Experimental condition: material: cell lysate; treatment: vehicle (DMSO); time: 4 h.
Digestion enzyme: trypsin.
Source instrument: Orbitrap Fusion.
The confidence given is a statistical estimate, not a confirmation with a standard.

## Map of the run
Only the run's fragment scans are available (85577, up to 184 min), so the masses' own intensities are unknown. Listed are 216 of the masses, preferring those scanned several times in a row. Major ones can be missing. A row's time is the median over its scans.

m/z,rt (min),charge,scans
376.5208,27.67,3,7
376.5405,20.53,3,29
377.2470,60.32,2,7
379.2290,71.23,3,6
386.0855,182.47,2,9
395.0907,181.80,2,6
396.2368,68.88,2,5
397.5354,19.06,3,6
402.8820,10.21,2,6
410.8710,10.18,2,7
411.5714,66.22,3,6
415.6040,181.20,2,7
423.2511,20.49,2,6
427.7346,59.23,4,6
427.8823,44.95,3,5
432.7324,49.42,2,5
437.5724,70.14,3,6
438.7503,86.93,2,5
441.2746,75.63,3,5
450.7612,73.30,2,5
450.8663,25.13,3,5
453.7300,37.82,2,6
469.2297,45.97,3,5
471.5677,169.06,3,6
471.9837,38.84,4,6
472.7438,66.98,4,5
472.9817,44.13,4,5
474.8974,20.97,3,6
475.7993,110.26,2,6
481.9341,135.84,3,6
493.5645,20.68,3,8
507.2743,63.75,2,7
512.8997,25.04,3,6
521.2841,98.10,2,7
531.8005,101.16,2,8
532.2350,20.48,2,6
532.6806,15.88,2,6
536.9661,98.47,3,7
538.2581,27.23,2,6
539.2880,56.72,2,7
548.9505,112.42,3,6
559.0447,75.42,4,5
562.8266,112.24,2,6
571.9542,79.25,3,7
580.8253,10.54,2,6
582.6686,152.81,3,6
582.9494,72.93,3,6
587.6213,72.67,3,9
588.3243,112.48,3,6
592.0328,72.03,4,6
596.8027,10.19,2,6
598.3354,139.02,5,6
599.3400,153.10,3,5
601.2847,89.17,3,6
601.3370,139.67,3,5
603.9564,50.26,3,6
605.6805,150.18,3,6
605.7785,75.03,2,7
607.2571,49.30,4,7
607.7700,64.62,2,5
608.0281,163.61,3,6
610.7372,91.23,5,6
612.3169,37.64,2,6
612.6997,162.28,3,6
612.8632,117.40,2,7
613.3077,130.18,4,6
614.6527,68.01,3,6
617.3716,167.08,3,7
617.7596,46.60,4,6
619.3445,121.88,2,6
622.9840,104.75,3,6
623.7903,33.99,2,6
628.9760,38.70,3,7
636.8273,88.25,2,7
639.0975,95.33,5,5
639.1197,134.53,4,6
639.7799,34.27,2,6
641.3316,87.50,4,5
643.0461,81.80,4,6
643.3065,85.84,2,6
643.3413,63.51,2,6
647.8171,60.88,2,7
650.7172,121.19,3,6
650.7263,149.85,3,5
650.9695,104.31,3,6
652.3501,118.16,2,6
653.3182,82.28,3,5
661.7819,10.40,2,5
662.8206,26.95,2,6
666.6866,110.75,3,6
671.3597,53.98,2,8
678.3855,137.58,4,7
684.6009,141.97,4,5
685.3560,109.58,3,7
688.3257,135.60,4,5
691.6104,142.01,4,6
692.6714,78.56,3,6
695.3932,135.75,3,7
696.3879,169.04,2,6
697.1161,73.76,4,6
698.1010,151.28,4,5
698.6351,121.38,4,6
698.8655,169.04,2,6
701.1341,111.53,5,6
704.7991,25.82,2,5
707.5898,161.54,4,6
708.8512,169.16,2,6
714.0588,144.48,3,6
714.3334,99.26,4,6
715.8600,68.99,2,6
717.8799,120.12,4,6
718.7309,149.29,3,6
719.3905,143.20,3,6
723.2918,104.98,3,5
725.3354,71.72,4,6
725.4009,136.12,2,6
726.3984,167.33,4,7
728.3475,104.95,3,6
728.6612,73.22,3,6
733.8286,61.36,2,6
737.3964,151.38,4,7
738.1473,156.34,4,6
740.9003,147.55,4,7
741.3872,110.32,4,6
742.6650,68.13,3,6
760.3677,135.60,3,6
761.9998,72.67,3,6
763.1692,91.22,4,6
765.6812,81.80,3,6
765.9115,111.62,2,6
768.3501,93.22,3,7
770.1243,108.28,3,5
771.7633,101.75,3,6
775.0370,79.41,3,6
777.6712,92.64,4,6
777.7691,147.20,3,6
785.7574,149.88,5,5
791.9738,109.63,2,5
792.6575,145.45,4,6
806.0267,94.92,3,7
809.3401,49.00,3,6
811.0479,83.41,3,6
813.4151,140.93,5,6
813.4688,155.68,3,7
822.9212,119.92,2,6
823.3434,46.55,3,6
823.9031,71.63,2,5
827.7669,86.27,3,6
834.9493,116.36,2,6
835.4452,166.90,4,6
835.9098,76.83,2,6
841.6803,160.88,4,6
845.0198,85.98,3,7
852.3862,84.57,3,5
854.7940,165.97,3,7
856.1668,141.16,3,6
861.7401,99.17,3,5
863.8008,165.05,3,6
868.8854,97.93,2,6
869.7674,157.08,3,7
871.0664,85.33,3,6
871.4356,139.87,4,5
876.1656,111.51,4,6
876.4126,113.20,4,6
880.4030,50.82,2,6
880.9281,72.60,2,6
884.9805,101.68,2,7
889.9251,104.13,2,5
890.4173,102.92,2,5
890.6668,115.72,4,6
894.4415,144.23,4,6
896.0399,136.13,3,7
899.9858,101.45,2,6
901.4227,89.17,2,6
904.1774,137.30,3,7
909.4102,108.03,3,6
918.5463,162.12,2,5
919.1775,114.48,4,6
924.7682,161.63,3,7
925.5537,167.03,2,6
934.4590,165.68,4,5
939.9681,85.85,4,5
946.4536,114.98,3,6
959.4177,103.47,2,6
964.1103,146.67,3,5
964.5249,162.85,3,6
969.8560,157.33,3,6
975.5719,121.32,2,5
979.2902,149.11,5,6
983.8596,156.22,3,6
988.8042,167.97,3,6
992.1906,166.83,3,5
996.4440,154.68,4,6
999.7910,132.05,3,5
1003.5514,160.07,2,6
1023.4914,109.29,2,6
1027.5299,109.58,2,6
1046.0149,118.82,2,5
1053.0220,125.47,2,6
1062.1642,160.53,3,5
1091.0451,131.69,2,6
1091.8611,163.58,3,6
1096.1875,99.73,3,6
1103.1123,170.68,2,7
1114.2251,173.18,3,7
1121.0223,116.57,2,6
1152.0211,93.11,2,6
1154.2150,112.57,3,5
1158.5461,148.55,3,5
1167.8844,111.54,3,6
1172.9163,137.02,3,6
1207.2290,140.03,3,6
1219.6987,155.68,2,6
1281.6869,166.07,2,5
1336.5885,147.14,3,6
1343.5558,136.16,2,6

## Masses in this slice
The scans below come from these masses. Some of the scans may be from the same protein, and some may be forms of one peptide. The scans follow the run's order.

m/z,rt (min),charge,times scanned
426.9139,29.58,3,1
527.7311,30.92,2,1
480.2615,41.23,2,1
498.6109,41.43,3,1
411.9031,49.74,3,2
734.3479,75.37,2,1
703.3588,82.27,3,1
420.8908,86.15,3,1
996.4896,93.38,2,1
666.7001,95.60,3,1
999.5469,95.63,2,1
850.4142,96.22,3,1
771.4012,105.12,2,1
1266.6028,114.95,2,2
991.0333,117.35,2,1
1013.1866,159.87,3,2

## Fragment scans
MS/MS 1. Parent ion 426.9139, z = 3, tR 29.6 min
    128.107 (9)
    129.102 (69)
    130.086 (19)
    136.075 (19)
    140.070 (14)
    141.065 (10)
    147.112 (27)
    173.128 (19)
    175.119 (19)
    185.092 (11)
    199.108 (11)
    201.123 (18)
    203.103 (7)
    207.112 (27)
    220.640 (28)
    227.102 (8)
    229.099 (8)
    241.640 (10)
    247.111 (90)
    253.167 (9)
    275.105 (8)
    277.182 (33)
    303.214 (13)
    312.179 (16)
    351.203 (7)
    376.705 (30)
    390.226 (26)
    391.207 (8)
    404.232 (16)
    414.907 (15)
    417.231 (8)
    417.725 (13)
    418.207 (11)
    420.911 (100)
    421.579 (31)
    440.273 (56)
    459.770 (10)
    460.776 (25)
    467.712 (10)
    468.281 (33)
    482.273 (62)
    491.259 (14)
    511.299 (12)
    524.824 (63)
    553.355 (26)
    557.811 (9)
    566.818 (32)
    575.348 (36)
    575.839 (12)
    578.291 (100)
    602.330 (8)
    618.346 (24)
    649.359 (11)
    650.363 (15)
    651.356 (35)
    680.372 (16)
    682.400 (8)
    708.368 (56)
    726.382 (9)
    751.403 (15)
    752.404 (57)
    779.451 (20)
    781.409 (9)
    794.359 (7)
Call: ETLRPEIHRK (prob. 0.99)
Protein: YhcH/YjgK/YiaL family protein (ABID13_002772, A0A3E2VK32, Enterocloster citroniae)
Ions assigned:
m/z 129.10: y1-H2O
m/z 130.09: y1-NH3
m/z 147.11: y1
m/z 199.11: internal PE-CO
m/z 203.10: a2
m/z 220.64: y3²⁺
m/z 227.10: internal PE
m/z 241.64: b4-H2O²⁺
m/z 277.18: y4²⁺
m/z 303.21: y2
m/z 390.23: y6²⁺
m/z 420.91: precursor-H2O³⁺
m/z 440.27: y3
m/z 459.77: y7-NH3²⁺
m/z 468.28: y7²⁺
m/z 482.27: b4-H2O
m/z 524.82: y8²⁺
m/z 553.36: y4
m/z 557.81: b9-H2O²⁺
m/z 566.82: b9²⁺
m/z 575.35: y9²⁺
m/z 682.40: y5
m/z 708.37: b6-H2O
m/z 726.38: b6
m/z 779.45: y6

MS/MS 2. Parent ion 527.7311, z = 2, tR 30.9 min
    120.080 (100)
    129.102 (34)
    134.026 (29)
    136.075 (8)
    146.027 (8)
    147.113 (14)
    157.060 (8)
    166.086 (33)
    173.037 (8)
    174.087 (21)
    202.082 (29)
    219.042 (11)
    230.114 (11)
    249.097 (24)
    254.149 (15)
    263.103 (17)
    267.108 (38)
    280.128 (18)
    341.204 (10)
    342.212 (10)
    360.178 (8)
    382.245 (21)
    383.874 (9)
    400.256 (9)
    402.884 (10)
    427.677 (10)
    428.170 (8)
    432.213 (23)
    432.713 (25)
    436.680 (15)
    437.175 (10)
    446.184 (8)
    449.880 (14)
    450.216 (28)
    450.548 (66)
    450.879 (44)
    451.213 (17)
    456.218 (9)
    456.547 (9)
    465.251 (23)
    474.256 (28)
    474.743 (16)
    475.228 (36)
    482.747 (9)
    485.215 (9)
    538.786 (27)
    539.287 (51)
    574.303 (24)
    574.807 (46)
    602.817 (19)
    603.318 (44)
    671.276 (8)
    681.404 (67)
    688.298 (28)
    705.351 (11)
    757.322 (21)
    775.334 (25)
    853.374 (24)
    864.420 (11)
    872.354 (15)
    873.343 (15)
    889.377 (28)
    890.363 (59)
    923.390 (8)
Call: no peptide assigned

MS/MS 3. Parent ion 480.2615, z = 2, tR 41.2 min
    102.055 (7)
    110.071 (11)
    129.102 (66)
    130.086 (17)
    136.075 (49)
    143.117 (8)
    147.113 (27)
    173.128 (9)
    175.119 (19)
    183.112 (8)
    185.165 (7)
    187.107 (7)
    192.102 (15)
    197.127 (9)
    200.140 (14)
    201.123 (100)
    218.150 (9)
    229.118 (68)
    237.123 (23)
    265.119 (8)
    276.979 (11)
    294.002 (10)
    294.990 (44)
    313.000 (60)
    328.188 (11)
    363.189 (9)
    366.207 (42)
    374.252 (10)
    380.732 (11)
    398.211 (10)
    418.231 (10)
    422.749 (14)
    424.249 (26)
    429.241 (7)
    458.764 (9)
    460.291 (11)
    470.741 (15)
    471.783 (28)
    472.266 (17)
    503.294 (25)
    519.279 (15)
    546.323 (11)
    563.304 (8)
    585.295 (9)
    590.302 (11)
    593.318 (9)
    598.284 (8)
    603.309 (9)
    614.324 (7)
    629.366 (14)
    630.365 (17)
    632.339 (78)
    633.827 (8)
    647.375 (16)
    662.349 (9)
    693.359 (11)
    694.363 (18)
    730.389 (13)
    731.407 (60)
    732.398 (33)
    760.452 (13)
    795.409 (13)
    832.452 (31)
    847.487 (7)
Call: DLVEEARK (prob. 0.98)
Protein: a variant or close relative of 33 kDa chaperonin (hslO, A0AA41FFD7, Enterocloster citroniae)
Ions assigned:
m/z 102.06: imm E
m/z 129.10: y1-H2O
m/z 130.09: y1-NH3
m/z 147.11: y1
m/z 201.12: a2
m/z 229.12: b2
m/z 328.19: b3
m/z 366.21: y6²⁺
m/z 374.25: y3
m/z 422.75: y7²⁺
m/z 503.29: y4
m/z 614.32: y5-H2O
m/z 632.34: y5
m/z 731.41: y6
m/z 795.41: b7-H2O

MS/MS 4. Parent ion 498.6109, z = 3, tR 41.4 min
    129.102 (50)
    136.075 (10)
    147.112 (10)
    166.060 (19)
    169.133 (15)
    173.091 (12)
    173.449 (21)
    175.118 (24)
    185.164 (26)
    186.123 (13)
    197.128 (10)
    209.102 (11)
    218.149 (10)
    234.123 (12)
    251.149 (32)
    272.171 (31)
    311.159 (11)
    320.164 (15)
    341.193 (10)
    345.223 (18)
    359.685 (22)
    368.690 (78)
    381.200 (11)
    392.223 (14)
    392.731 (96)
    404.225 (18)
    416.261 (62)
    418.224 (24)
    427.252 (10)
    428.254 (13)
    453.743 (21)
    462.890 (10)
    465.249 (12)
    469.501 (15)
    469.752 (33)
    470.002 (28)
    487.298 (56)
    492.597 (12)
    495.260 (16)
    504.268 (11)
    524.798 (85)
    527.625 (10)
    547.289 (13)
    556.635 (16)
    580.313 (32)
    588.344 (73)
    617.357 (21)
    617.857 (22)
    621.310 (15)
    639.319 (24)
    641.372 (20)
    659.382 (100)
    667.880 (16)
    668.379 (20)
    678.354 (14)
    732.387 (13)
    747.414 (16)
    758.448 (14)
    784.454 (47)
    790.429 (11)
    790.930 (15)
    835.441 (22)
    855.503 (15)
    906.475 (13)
Call: KAHNTSPVATAALGR (prob. 0.99)
Protein: 33 kDa chaperonin (hslO, A0AA41FFD7, Enterocloster citroniae)
Ions assigned:
m/z 169.13: internal PV-CO
m/z 173.09: internal AT
m/z 175.12: y1
m/z 197.13: internal PV
m/z 209.10: internal AH
m/z 311.16: b6-H2O²⁺
m/z 320.16: b6²⁺
m/z 345.22: y3
m/z 359.69: b7-H2O²⁺
m/z 368.69: b7²⁺
m/z 416.26: y4
m/z 418.22: b8²⁺
m/z 428.25: y9²⁺
m/z 453.74: b9²⁺
m/z 487.30: y5
m/z 495.26: b10-H2O²⁺
m/z 504.27: b10²⁺
m/z 588.34: y6
m/z 621.31: b6-H2O
m/z 639.32: b6
m/z 641.37: y7-H2O
m/z 659.38: y7
m/z 747.41: precursor²⁺
m/z 758.45: y8
m/z 835.44: b8
m/z 855.50: y9
m/z 906.48: b9

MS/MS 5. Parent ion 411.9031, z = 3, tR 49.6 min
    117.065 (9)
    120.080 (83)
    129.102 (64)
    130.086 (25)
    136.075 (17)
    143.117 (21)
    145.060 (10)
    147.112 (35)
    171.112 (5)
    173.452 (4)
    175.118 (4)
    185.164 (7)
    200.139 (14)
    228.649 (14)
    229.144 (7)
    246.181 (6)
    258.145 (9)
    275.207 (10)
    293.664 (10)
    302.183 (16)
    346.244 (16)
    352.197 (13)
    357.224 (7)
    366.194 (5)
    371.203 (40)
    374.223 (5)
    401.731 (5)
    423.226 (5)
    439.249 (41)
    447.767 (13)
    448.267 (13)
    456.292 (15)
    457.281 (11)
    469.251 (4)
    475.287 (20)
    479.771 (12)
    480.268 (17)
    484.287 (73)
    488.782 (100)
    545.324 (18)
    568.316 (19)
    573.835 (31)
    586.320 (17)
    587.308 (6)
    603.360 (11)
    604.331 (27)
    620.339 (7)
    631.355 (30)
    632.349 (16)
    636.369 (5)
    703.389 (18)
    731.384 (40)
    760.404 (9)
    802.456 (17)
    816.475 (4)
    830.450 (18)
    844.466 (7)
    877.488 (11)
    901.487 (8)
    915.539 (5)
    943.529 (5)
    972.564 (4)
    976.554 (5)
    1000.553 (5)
Call: SGIVTRPNYVK (prob. 0.99)
Protein: Peptide deformylase (def, A0ABV1DEF9, Enterocloster hominis)
Ions assigned:
m/z 117.07: a2
m/z 129.10: y1-H2O
m/z 130.09: y1-NH3
m/z 136.08: imm Y
m/z 145.06: b2
m/z 147.11: y1
m/z 246.18: y2
m/z 258.15: b3
m/z 357.22: internal VTR
m/z 439.25: y7²⁺
m/z 469.25: internal TRPN
m/z 479.77: y8-H2O²⁺
m/z 480.27: y8-NH3²⁺
m/z 488.78: y8²⁺
m/z 545.32: y9²⁺
m/z 573.84: y10²⁺
m/z 620.34: y5
m/z 877.49: y7
m/z 976.55: y8
Likely also present: VRDLFEEAKK (3+, m/z 412.23): y2 275.21, y3 346.24, b3 371.20, y4 475.29, b4 484.29, y5 604.33, b5 631.36

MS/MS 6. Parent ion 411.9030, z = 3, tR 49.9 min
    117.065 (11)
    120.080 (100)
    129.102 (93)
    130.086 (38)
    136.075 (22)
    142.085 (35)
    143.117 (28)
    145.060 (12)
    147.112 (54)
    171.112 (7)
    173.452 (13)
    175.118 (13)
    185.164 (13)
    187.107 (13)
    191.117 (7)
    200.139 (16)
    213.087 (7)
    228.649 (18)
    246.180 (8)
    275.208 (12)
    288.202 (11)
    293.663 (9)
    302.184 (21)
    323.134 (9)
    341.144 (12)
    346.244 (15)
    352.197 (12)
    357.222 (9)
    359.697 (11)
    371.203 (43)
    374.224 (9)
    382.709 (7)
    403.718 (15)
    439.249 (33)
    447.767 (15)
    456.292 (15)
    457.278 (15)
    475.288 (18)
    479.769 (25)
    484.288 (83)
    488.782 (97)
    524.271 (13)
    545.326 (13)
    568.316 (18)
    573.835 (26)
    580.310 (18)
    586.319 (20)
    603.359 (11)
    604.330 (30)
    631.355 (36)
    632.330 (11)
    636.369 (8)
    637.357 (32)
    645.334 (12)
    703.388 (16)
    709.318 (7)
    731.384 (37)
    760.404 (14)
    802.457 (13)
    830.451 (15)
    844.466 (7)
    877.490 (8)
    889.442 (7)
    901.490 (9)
The same precursor as scan 5 and at about the same time. Shared peaks include scan 5's b2, y1, y2, y7, y7²⁺, y8²⁺, y9²⁺ and y10²⁺.
Call: SGIVTRPNYVK (prob. 0.99)
Protein: Peptide deformylase (def, A0ABV1DEF9, Enterocloster hominis)
Ions assigned:
m/z 117.07: a2
m/z 129.10: y1-H2O
m/z 130.09: y1-NH3
m/z 136.08: imm Y
m/z 145.06: b2
m/z 147.11: y1
m/z 246.18: y2
m/z 357.22: internal VTR
m/z 439.25: y7²⁺
m/z 488.78: y8²⁺
m/z 545.33: y9²⁺
m/z 573.84: y10²⁺
m/z 877.49: y7
Likely also present: VRDLFEEAKK (3+, m/z 412.23): y2 275.21, y3 346.24, b3 371.20, y4 475.29, b4 484.29, y5 604.33, b5 631.36, b6 760.40, b7 889.44

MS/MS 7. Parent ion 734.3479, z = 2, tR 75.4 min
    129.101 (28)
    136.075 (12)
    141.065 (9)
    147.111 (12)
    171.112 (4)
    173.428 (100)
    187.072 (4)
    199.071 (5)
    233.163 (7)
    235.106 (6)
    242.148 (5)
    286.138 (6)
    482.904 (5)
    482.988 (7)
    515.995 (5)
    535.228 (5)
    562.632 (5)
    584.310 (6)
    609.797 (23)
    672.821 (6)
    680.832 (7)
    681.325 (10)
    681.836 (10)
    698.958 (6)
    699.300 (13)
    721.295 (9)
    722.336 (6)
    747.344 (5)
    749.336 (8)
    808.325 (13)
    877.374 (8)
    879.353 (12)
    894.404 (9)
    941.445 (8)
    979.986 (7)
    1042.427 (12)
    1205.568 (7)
Call: IALQYASGEAAC[+58.0055]GR (prob. 0.90)
Protein: ABC transporter domain-containing protein (CLOSTASPAR_03409, C0D2C0, [Clostridium] asparagiforme)
Ions assigned:
m/z 136.08: imm Y
m/z 535.23: y5
m/z 721.30: y7
m/z 808.33: y8
m/z 879.35: y9
m/z 1042.43: y10

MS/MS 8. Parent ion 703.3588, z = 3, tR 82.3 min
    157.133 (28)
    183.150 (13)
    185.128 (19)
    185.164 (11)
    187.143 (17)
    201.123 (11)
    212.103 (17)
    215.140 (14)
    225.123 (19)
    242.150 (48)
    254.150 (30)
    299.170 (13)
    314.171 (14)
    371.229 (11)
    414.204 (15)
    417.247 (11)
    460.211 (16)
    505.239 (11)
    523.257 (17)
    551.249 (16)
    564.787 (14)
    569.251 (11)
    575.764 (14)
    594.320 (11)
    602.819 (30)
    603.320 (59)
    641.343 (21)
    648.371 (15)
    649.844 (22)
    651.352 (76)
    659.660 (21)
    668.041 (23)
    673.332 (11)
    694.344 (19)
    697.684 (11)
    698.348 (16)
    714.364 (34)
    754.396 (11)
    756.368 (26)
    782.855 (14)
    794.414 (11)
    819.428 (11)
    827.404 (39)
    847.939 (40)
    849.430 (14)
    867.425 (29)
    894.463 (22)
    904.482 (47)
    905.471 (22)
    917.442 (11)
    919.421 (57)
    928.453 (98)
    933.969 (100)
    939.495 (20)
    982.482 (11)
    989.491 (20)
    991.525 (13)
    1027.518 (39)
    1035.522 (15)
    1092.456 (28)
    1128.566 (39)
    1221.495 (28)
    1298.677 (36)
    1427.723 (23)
Call: IQGDGPIEGLTVTADSHGNVK (prob. 0.99)
Protein: 33 kDa chaperonin (hslO, A0AA41FFD7, Enterocloster citroniae)
Ions assigned:
m/z 187.14: internal LT-CO
m/z 201.12: internal TV
m/z 215.14: internal LT
m/z 225.12: b2-NH3
m/z 242.15: b2
m/z 299.17: b3
m/z 371.23: internal GLTV
m/z 414.20: b4
m/z 417.25: y4
m/z 551.25: b6-NH3
m/z 564.79: y11²⁺
m/z 641.34: y6
m/z 649.84: y13²⁺
m/z 697.68: precursor-NH3³⁺
m/z 714.36: y14²⁺
m/z 756.37: y7
m/z 819.43: y16²⁺
m/z 827.40: y8
m/z 847.94: y17²⁺
m/z 867.43: b9
m/z 928.45: y9
m/z 933.97: y19²⁺
m/z 989.49: y20-NH3²⁺
m/z 1027.52: y10
m/z 1128.57: y11
m/z 1298.68: y13
m/z 1427.72: y14

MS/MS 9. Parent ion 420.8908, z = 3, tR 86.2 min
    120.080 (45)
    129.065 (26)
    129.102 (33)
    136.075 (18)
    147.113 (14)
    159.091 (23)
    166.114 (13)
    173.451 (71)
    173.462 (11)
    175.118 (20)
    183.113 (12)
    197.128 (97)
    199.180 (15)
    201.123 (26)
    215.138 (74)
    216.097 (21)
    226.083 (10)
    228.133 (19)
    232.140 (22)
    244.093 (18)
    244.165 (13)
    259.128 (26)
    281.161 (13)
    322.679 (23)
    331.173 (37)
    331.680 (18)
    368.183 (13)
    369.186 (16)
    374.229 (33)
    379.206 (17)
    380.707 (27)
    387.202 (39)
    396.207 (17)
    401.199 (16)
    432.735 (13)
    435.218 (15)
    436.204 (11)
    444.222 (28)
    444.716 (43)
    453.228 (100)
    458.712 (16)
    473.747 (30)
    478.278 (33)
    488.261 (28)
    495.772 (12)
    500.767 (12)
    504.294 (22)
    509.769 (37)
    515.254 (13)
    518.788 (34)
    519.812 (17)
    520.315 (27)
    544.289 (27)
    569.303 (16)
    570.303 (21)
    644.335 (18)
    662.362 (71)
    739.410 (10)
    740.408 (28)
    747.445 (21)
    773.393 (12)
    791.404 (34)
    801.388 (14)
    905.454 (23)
Call: EIINETMVVGR (prob. 0.75) or none of these (prob. 0.25)
Ions assigned:
m/z 175.12: y1
m/z 215.14: a2
m/z 232.14: y2
m/z 281.16: y5²⁺
m/z 322.68: y6-H2O²⁺
m/z 387.20: y7-H2O²⁺
m/z 396.21: y7²⁺
m/z 444.22: y8-H2O²⁺
m/z 444.72: y8-NH3²⁺
m/z 453.23: y8²⁺
m/z 500.77: y9-H2O²⁺
m/z 509.77: y9²⁺
m/z 544.29: y5-NH3
m/z 662.36: y6
m/z 773.39: y7-H2O
m/z 791.40: y7
m/z 905.45: y8

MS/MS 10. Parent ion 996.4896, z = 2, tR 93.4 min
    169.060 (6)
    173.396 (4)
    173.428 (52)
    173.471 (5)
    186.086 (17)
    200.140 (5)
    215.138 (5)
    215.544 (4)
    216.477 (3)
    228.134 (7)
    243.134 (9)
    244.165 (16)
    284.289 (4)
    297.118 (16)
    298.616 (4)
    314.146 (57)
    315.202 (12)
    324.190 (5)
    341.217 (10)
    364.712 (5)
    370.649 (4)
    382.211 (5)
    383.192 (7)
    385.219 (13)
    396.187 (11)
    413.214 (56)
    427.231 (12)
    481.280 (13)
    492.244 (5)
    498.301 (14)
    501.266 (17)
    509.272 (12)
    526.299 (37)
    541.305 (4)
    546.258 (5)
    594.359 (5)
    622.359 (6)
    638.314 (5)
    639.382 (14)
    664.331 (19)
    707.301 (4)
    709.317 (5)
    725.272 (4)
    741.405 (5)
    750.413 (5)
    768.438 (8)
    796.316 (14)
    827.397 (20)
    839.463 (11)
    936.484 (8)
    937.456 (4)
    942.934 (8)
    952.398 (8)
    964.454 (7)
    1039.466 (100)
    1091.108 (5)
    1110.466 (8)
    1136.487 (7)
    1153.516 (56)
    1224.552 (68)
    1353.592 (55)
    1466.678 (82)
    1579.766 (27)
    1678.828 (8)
Call: GQQVILEANPDYYGEAPK (prob. 0.99)
Protein: ABC transporter substrate-binding protein (WMQ36_12650, A0ABV1D607, Enterocloster hominis)
Ions assigned:
m/z 169.06: b2-NH3
m/z 186.09: b2
m/z 200.14: internal QV-CO
m/z 215.14: internal LE-CO
m/z 228.13: internal QV
m/z 243.13: internal LE
m/z 244.17: y2
m/z 297.12: b3-NH3
m/z 314.15: b3
m/z 315.20: y3
m/z 341.22: internal QVI
m/z 385.22: a4
m/z 396.19: b4-NH3
m/z 413.21: b4
m/z 498.30: a5
m/z 501.27: y5
m/z 509.27: b5-NH3
m/z 526.30: b5
m/z 622.36: b6-NH3
m/z 639.38: b6
m/z 664.33: y6
m/z 750.41: b7-H2O
m/z 827.40: y7
m/z 839.46: b8
m/z 936.48: b9-NH3
m/z 1039.47: y9
m/z 1136.49: y10-NH3
m/z 1153.52: y10
m/z 1224.55: y11
m/z 1353.59: y12
m/z 1466.68: y13
m/z 1579.77: y14
m/z 1678.83: y15

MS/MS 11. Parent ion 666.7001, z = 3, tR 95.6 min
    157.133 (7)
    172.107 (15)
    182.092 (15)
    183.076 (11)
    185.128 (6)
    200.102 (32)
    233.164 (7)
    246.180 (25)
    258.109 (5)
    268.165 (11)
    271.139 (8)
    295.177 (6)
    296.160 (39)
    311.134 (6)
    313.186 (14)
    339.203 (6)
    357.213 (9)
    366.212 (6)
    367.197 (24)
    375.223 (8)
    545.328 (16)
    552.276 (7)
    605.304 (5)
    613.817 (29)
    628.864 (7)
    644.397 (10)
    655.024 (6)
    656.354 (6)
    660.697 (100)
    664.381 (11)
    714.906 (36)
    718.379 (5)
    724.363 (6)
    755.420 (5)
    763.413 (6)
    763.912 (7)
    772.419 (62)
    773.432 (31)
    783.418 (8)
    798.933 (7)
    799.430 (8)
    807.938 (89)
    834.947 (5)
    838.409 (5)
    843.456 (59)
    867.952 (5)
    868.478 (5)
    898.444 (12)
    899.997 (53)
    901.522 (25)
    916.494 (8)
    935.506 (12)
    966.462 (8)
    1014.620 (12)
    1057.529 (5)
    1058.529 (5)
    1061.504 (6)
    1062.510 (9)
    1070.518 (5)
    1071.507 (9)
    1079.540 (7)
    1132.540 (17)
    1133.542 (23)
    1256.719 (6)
Call: QALAADTANQLKEVGIEVK (prob. 0.99)
Protein: ABC transporter substrate-binding protein (WMQ36_12650, A0ABV1D607, Enterocloster hominis)
Ions assigned:
m/z 157.13: internal AL-CO
m/z 172.11: a2
m/z 182.09: b2-H2O
m/z 183.08: b2-NH3
m/z 185.13: internal AL
m/z 200.10: b2
m/z 246.18: y2
m/z 258.11: internal AAD
m/z 295.18: b3-H2O
m/z 296.16: b3-NH3
m/z 313.19: b3
m/z 357.21: y3-H2O
m/z 366.21: b4-H2O
m/z 367.20: b4-NH3
m/z 375.22: y3
m/z 545.33: y5
m/z 552.28: b6-H2O
m/z 628.86: y11²⁺
m/z 644.40: y6
m/z 660.70: precursor-H2O³⁺
m/z 664.38: y12²⁺
m/z 714.91: y13²⁺
m/z 718.38: b14-H2O²⁺
m/z 724.36: b8-H2O
m/z 763.41: y14-H2O²⁺
m/z 763.91: y14-NH3²⁺
m/z 772.42: y14²⁺
m/z 773.43: y7
m/z 798.93: y15-H2O²⁺
m/z 799.43: y15-NH3²⁺
m/z 807.94: y15²⁺
m/z 834.95: y16-NH3²⁺
m/z 838.41: b9-H2O
m/z 843.46: y16²⁺
m/z 867.95: b17-H2O²⁺
m/z 900.00: y17²⁺
m/z 966.46: b10-H2O
m/z 1014.62: y9
m/z 1079.54: b11-H2O
m/z 1256.72: y11
Likely also present: AQAYDSFQFVR (2+, m/z 666.32): b3 271.14, y6 783.42, y7 898.44, y8 1061.50, y9 1132.54

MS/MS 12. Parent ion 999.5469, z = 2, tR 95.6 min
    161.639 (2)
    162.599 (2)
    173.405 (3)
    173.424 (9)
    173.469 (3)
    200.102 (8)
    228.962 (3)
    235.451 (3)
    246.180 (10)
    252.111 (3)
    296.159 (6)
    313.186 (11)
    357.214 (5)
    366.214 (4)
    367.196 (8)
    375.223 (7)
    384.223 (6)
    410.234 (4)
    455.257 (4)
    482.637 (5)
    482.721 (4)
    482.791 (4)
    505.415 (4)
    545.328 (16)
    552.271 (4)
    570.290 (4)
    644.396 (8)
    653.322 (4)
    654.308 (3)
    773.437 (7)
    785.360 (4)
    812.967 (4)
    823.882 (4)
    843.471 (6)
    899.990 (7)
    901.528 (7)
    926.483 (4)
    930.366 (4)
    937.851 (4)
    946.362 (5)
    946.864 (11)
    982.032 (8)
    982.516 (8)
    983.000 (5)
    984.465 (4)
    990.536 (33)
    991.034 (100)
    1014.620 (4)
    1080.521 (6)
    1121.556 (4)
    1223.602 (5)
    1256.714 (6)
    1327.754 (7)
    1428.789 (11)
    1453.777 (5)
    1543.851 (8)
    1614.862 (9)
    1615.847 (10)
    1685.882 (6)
Same neutral mass as scan 11, at another charge and at about the same time. Shared peaks include scan 11's y3, y5, y6, y7, y9, y11, y16²⁺ and y17²⁺.
Call: QALAADTANQLKEVGIEVK (prob. 0.99)
Protein: ABC transporter substrate-binding protein (WMQ36_12650, A0ABV1D607, Enterocloster hominis)
Ions assigned:
m/z 200.10: b2
m/z 246.18: y2
m/z 296.16: b3-NH3
m/z 313.19: b3
m/z 357.21: y3-H2O
m/z 366.21: b4-H2O
m/z 367.20: b4-NH3
m/z 375.22: y3
m/z 384.22: b4
m/z 455.26: b5
m/z 545.33: y5
m/z 552.27: b6-H2O
m/z 570.29: b6
m/z 644.40: y6
m/z 653.32: b7-H2O
m/z 654.31: b7-NH3
m/z 773.44: y7
m/z 843.47: y16²⁺
m/z 899.99: y17²⁺
m/z 901.53: y8
m/z 926.48: b18²⁺
m/z 984.47: b10
m/z 990.54: precursor-H2O²⁺
m/z 991.03: precursor-NH3²⁺
m/z 1014.62: y9
m/z 1080.52: b11-NH3
m/z 1256.71: y11
m/z 1327.75: y12
m/z 1428.79: y13
m/z 1453.78: b14
m/z 1543.85: y14
m/z 1614.86: y15
m/z 1685.88: y16

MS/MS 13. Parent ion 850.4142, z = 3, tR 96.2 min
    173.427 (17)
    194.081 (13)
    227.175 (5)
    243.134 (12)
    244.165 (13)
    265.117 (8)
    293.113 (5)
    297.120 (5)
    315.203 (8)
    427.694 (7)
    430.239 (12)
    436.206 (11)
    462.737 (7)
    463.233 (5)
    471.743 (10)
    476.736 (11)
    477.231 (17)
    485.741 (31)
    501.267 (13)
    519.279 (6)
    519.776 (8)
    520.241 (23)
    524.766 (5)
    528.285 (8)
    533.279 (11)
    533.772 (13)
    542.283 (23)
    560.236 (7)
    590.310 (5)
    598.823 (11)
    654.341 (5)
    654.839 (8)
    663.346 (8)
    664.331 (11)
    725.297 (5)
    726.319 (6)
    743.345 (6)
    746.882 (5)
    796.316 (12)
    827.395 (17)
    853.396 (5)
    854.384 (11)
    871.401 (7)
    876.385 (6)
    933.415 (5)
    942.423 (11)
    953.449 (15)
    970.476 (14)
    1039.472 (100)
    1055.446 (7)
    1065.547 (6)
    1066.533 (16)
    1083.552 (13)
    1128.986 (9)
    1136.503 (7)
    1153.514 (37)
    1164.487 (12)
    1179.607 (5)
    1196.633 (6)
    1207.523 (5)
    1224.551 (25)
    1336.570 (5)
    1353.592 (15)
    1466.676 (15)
Relative to scan 10, the neutral mass is about 557.26 Da heavier. Shared peaks include that scan's y5, y6, y7, y9, y10, y11, y12 and y13. Moved by the same mass: that scan's b2 to 743.35 (b6 here), b3 to 871.40 (b7 here), b4 to 970.48 (b8 here), b5 to 1083.55 (b9 here), b6 to 1196.63 (b10 here).
Call: QWDKGQQVILEANPDYYGEAPK (prob. 0.99)
Protein: ABC transporter substrate-binding protein (WMQ36_12650, A0ABV1D607, Enterocloster hominis)
Ions assigned:
m/z 227.18: internal IL
m/z 243.13: internal LE
m/z 244.17: y2
m/z 315.20: y3
m/z 427.69: b7-NH3²⁺
m/z 436.21: b7²⁺
m/z 476.74: b8-H2O²⁺
m/z 477.23: b8-NH3²⁺
m/z 485.74: b8²⁺
m/z 501.27: y5
m/z 520.24: y9²⁺
m/z 533.28: b9-H2O²⁺
m/z 533.77: b9-NH3²⁺
m/z 542.28: b9²⁺
m/z 590.31: b10-NH3²⁺
m/z 598.82: b10²⁺
m/z 654.34: b11-H2O²⁺
m/z 654.84: b11-H2O²⁺ M+1
m/z 663.35: b11²⁺
m/z 664.33: y6
m/z 726.32: b6-NH3
m/z 743.35: b6
m/z 746.88: b13-H2O²⁺
m/z 827.40: y7
m/z 853.40: b7-H2O
m/z 854.38: b7-NH3
m/z 871.40: b7
m/z 942.42: y8
m/z 953.45: b8-NH3
m/z 970.48: b8
m/z 1039.47: y9
m/z 1065.55: b9-H2O
m/z 1066.53: b9-NH3
m/z 1083.55: b9
m/z 1153.51: y10
m/z 1179.61: b10-NH3
m/z 1196.63: b10
m/z 1207.52: y11-NH3
m/z 1224.55: y11
m/z 1336.57: y12-NH3
m/z 1353.59: y12
m/z 1466.68: y13

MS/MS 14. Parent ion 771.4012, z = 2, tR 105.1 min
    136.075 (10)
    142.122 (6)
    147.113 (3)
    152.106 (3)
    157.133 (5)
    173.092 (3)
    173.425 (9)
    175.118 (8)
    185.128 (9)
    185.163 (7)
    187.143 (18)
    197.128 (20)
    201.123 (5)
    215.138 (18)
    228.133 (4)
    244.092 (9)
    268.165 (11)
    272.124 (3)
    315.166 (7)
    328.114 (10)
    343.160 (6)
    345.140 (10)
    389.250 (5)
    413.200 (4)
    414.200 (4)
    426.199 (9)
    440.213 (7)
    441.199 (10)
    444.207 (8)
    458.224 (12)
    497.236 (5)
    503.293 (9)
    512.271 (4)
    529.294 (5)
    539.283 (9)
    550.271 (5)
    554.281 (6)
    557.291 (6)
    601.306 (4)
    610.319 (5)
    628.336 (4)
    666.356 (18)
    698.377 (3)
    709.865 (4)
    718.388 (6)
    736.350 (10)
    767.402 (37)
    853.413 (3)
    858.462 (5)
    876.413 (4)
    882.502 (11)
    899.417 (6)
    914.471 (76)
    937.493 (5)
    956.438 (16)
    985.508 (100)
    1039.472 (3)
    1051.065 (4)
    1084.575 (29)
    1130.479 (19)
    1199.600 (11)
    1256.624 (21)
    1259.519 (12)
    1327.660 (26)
Call: LTAGDVAFTYNTLR (prob. 0.99)
Protein: ABC transporter substrate-binding protein (WMQ36_12650, A0ABV1D607, Enterocloster hominis)
Ions assigned:
m/z 136.08: imm Y
m/z 173.09: internal TA
m/z 175.12: y1
m/z 187.14: a2
m/z 197.13: b2-H2O
m/z 215.14: b2
m/z 244.09: internal AGD
m/z 268.17: b3-H2O
m/z 272.12: internal GDV
m/z 343.16: internal AGDV
m/z 345.14: internal TAGD
m/z 389.25: y3
m/z 440.21: b5-H2O
m/z 458.22: b5
m/z 503.29: y4
m/z 529.29: a6
m/z 539.28: b6-H2O
m/z 557.29: b6
m/z 610.32: b7-H2O
m/z 666.36: y5
m/z 767.40: y6
m/z 914.47: y7
m/z 985.51: y8
m/z 1084.58: y9
m/z 1199.60: y10
m/z 1256.62: y11
m/z 1327.66: y12

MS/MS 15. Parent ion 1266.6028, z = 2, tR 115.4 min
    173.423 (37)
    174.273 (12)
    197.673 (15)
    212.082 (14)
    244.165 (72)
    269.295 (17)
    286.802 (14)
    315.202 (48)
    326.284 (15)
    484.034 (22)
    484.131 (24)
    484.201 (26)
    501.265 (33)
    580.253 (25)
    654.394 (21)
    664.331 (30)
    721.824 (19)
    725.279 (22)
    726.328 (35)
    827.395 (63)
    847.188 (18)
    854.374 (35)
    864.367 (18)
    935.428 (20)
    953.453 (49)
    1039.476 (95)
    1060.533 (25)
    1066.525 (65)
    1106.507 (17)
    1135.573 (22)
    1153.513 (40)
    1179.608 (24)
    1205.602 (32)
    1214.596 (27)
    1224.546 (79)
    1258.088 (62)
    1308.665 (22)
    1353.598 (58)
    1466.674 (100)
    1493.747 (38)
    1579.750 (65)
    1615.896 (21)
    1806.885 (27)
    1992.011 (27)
Against scan 13, this peptide measures about 17.03 Da lighter. Shared peaks include that scan's y5, y6, y7, y9, y10, y11, y12 and y13. Shifted by that mass: scan 13's b6 to 726.33, b7 to 854.37, b8 to 953.45, b9 to 1066.53, b10 to 1179.61.
Call: (pyro)-QWDKGQQVILEANPDYYGEAPK (prob. 0.99)
Protein: ABC transporter substrate-binding protein (WMQ36_12650, A0ABV1D607, Enterocloster hominis)
Ions assigned:
m/z 244.17: y2
m/z 315.20: y3
m/z 501.27: y5
m/z 580.25: b5-H2O
m/z 664.33: y6
m/z 725.28: internal PDYYGE
m/z 726.33: b6
m/z 827.40: y7
m/z 854.37: b7
m/z 935.43: b8-H2O
m/z 953.45: b8
m/z 1039.48: y9
m/z 1060.53: y19²⁺
m/z 1066.53: b9
m/z 1153.51: y10
m/z 1179.61: b10
m/z 1224.55: y11
m/z 1258.09: precursor-NH3²⁺
m/z 1308.67: b11
m/z 1353.60: y12
m/z 1466.67: y13
m/z 1493.75: b13
m/z 1579.75: y14
m/z 1806.89: y16

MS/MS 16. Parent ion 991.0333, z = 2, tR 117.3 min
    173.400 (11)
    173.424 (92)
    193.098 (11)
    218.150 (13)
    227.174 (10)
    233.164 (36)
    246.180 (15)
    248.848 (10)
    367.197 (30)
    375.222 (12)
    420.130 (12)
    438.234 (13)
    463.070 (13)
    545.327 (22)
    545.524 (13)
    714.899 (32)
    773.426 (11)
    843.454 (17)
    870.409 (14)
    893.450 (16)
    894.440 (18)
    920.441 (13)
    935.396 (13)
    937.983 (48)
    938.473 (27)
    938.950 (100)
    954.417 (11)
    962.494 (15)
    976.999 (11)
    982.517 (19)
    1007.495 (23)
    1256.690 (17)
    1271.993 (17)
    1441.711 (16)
Relative to scan 11, this peptide measures about 17.03 Da lighter. Shared peaks include that scan's y2, y3, y5, y13²⁺ and y16²⁺.
Call: (pyro)-QALAADTANQLKEVGIEVK (prob. 0.90)
Protein: ABC transporter substrate-binding protein (WMQ36_12650, A0ABV1D607, Enterocloster hominis)
Ions assigned:
m/z 246.18: y2
m/z 367.20: b4
m/z 375.22: y3
m/z 438.23: b5
m/z 545.33: y5
m/z 714.90: y13²⁺
m/z 843.45: y16²⁺
m/z 982.52: precursor-NH3²⁺

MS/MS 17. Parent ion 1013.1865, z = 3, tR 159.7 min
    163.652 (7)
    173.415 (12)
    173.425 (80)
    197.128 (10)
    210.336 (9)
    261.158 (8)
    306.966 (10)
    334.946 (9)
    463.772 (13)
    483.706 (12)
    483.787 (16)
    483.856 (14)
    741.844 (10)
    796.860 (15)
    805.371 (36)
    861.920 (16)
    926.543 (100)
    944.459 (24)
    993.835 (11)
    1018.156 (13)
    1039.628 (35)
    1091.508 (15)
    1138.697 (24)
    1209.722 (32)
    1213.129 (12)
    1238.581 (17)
Call: (ac)-M(ox)IFGNVSNEFFDQQIAVLPAALQSAIR (prob. 0.60) or none of these (prob. 0.40)
Protein: YhcH/YjgK/YiaL family protein (ABID13_002772, A0A3E2VK32, Enterocloster citroniae), if the peptide is right
Ions assigned:
m/z 463.77: y9²⁺
m/z 926.54: y9
m/z 1039.63: y10
m/z 1138.70: y11

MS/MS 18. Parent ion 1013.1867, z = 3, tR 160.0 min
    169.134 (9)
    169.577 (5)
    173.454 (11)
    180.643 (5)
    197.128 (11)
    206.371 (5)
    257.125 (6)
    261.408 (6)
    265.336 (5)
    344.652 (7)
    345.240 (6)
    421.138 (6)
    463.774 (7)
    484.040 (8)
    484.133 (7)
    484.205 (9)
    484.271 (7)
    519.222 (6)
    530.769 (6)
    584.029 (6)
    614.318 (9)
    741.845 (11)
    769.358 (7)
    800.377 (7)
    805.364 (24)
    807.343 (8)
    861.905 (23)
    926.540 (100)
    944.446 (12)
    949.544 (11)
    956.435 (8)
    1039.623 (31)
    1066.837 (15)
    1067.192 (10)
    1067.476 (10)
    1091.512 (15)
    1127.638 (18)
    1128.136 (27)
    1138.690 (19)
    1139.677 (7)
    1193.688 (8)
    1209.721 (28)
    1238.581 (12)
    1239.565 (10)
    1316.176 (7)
Call: (ac)-M(ox)IFGNVSNEFFDQQIAVLPAALQSAIR (prob. 0.60) or none of these (prob. 0.40)
Protein: YhcH/YjgK/YiaL family protein (ABID13_002772, A0A3E2VK32, Enterocloster citroniae), if the peptide is right
Ions assigned:
m/z 463.77: y9²⁺
m/z 926.54: y9
m/z 1039.62: y10
m/z 1138.69: y11
m/z 1209.72: y12

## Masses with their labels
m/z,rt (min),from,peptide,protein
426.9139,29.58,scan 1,ETLRPEIHRK,YhcH/YjgK/YiaL family protein (A0A3E2VK32)
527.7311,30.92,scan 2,unknown,-
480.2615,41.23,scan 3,DLVEEARK,a variant or close relative of hslO
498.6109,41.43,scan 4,KAHNTSPVATAALGR,hslO
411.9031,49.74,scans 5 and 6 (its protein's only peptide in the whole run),SGIVTRPNYVK,def (rests on one peptide)
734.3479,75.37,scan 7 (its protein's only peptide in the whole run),IALQYASGEAAC[+58.0055]GR,ABC transporter domain-containing protein (C0D2C0) (rests on one peptide)
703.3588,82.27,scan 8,IQGDGPIEGLTVTADSHGNVK,hslO
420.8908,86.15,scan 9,EIINETMVVGR (uncertain),-
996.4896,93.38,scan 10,GQQVILEANPDYYGEAPK,ABC transporter substrate-binding protein (A0ABV1D607)
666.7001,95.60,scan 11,QALAADTANQLKEVGIEVK,ABC transporter substrate-binding protein (A0ABV1D607)
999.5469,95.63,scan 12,QALAADTANQLKEVGIEVK,ABC transporter substrate-binding protein (A0ABV1D607)
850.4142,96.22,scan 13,QWDKGQQVILEANPDYYGEAPK,ABC transporter substrate-binding protein (A0ABV1D607)
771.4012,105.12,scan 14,LTAGDVAFTYNTLR,ABC transporter substrate-binding protein (A0ABV1D607)
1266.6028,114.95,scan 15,(pyro)-QWDKGQQVILEANPDYYGEAPK,ABC transporter substrate-binding protein (A0ABV1D607)
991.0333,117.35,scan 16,(pyro)-QALAADTANQLKEVGIEVK,ABC transporter substrate-binding protein (A0ABV1D607)
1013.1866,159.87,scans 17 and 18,(ac)-M(ox)IFGNVSNEFFDQQIAVLPAALQSAIR (uncertain),"YhcH/YjgK/YiaL family protein (A0A3E2VK32), if the peptide is right"

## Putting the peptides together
- Scans 3, 4 and 8: 3 peptides of 33 kDa chaperonin (hslO, A0AA41FFD7, Enterocloster citroniae) or of its close relatives.
- Scans 10, 11, 12, 13, 14, 15 and 16: 4 peptides of ABC transporter substrate-binding protein (WMQ36_12650, A0ABV1D607, Enterocloster hominis). These scans cover residues 148-161, 227-248 and 414-432 of its 566 residues.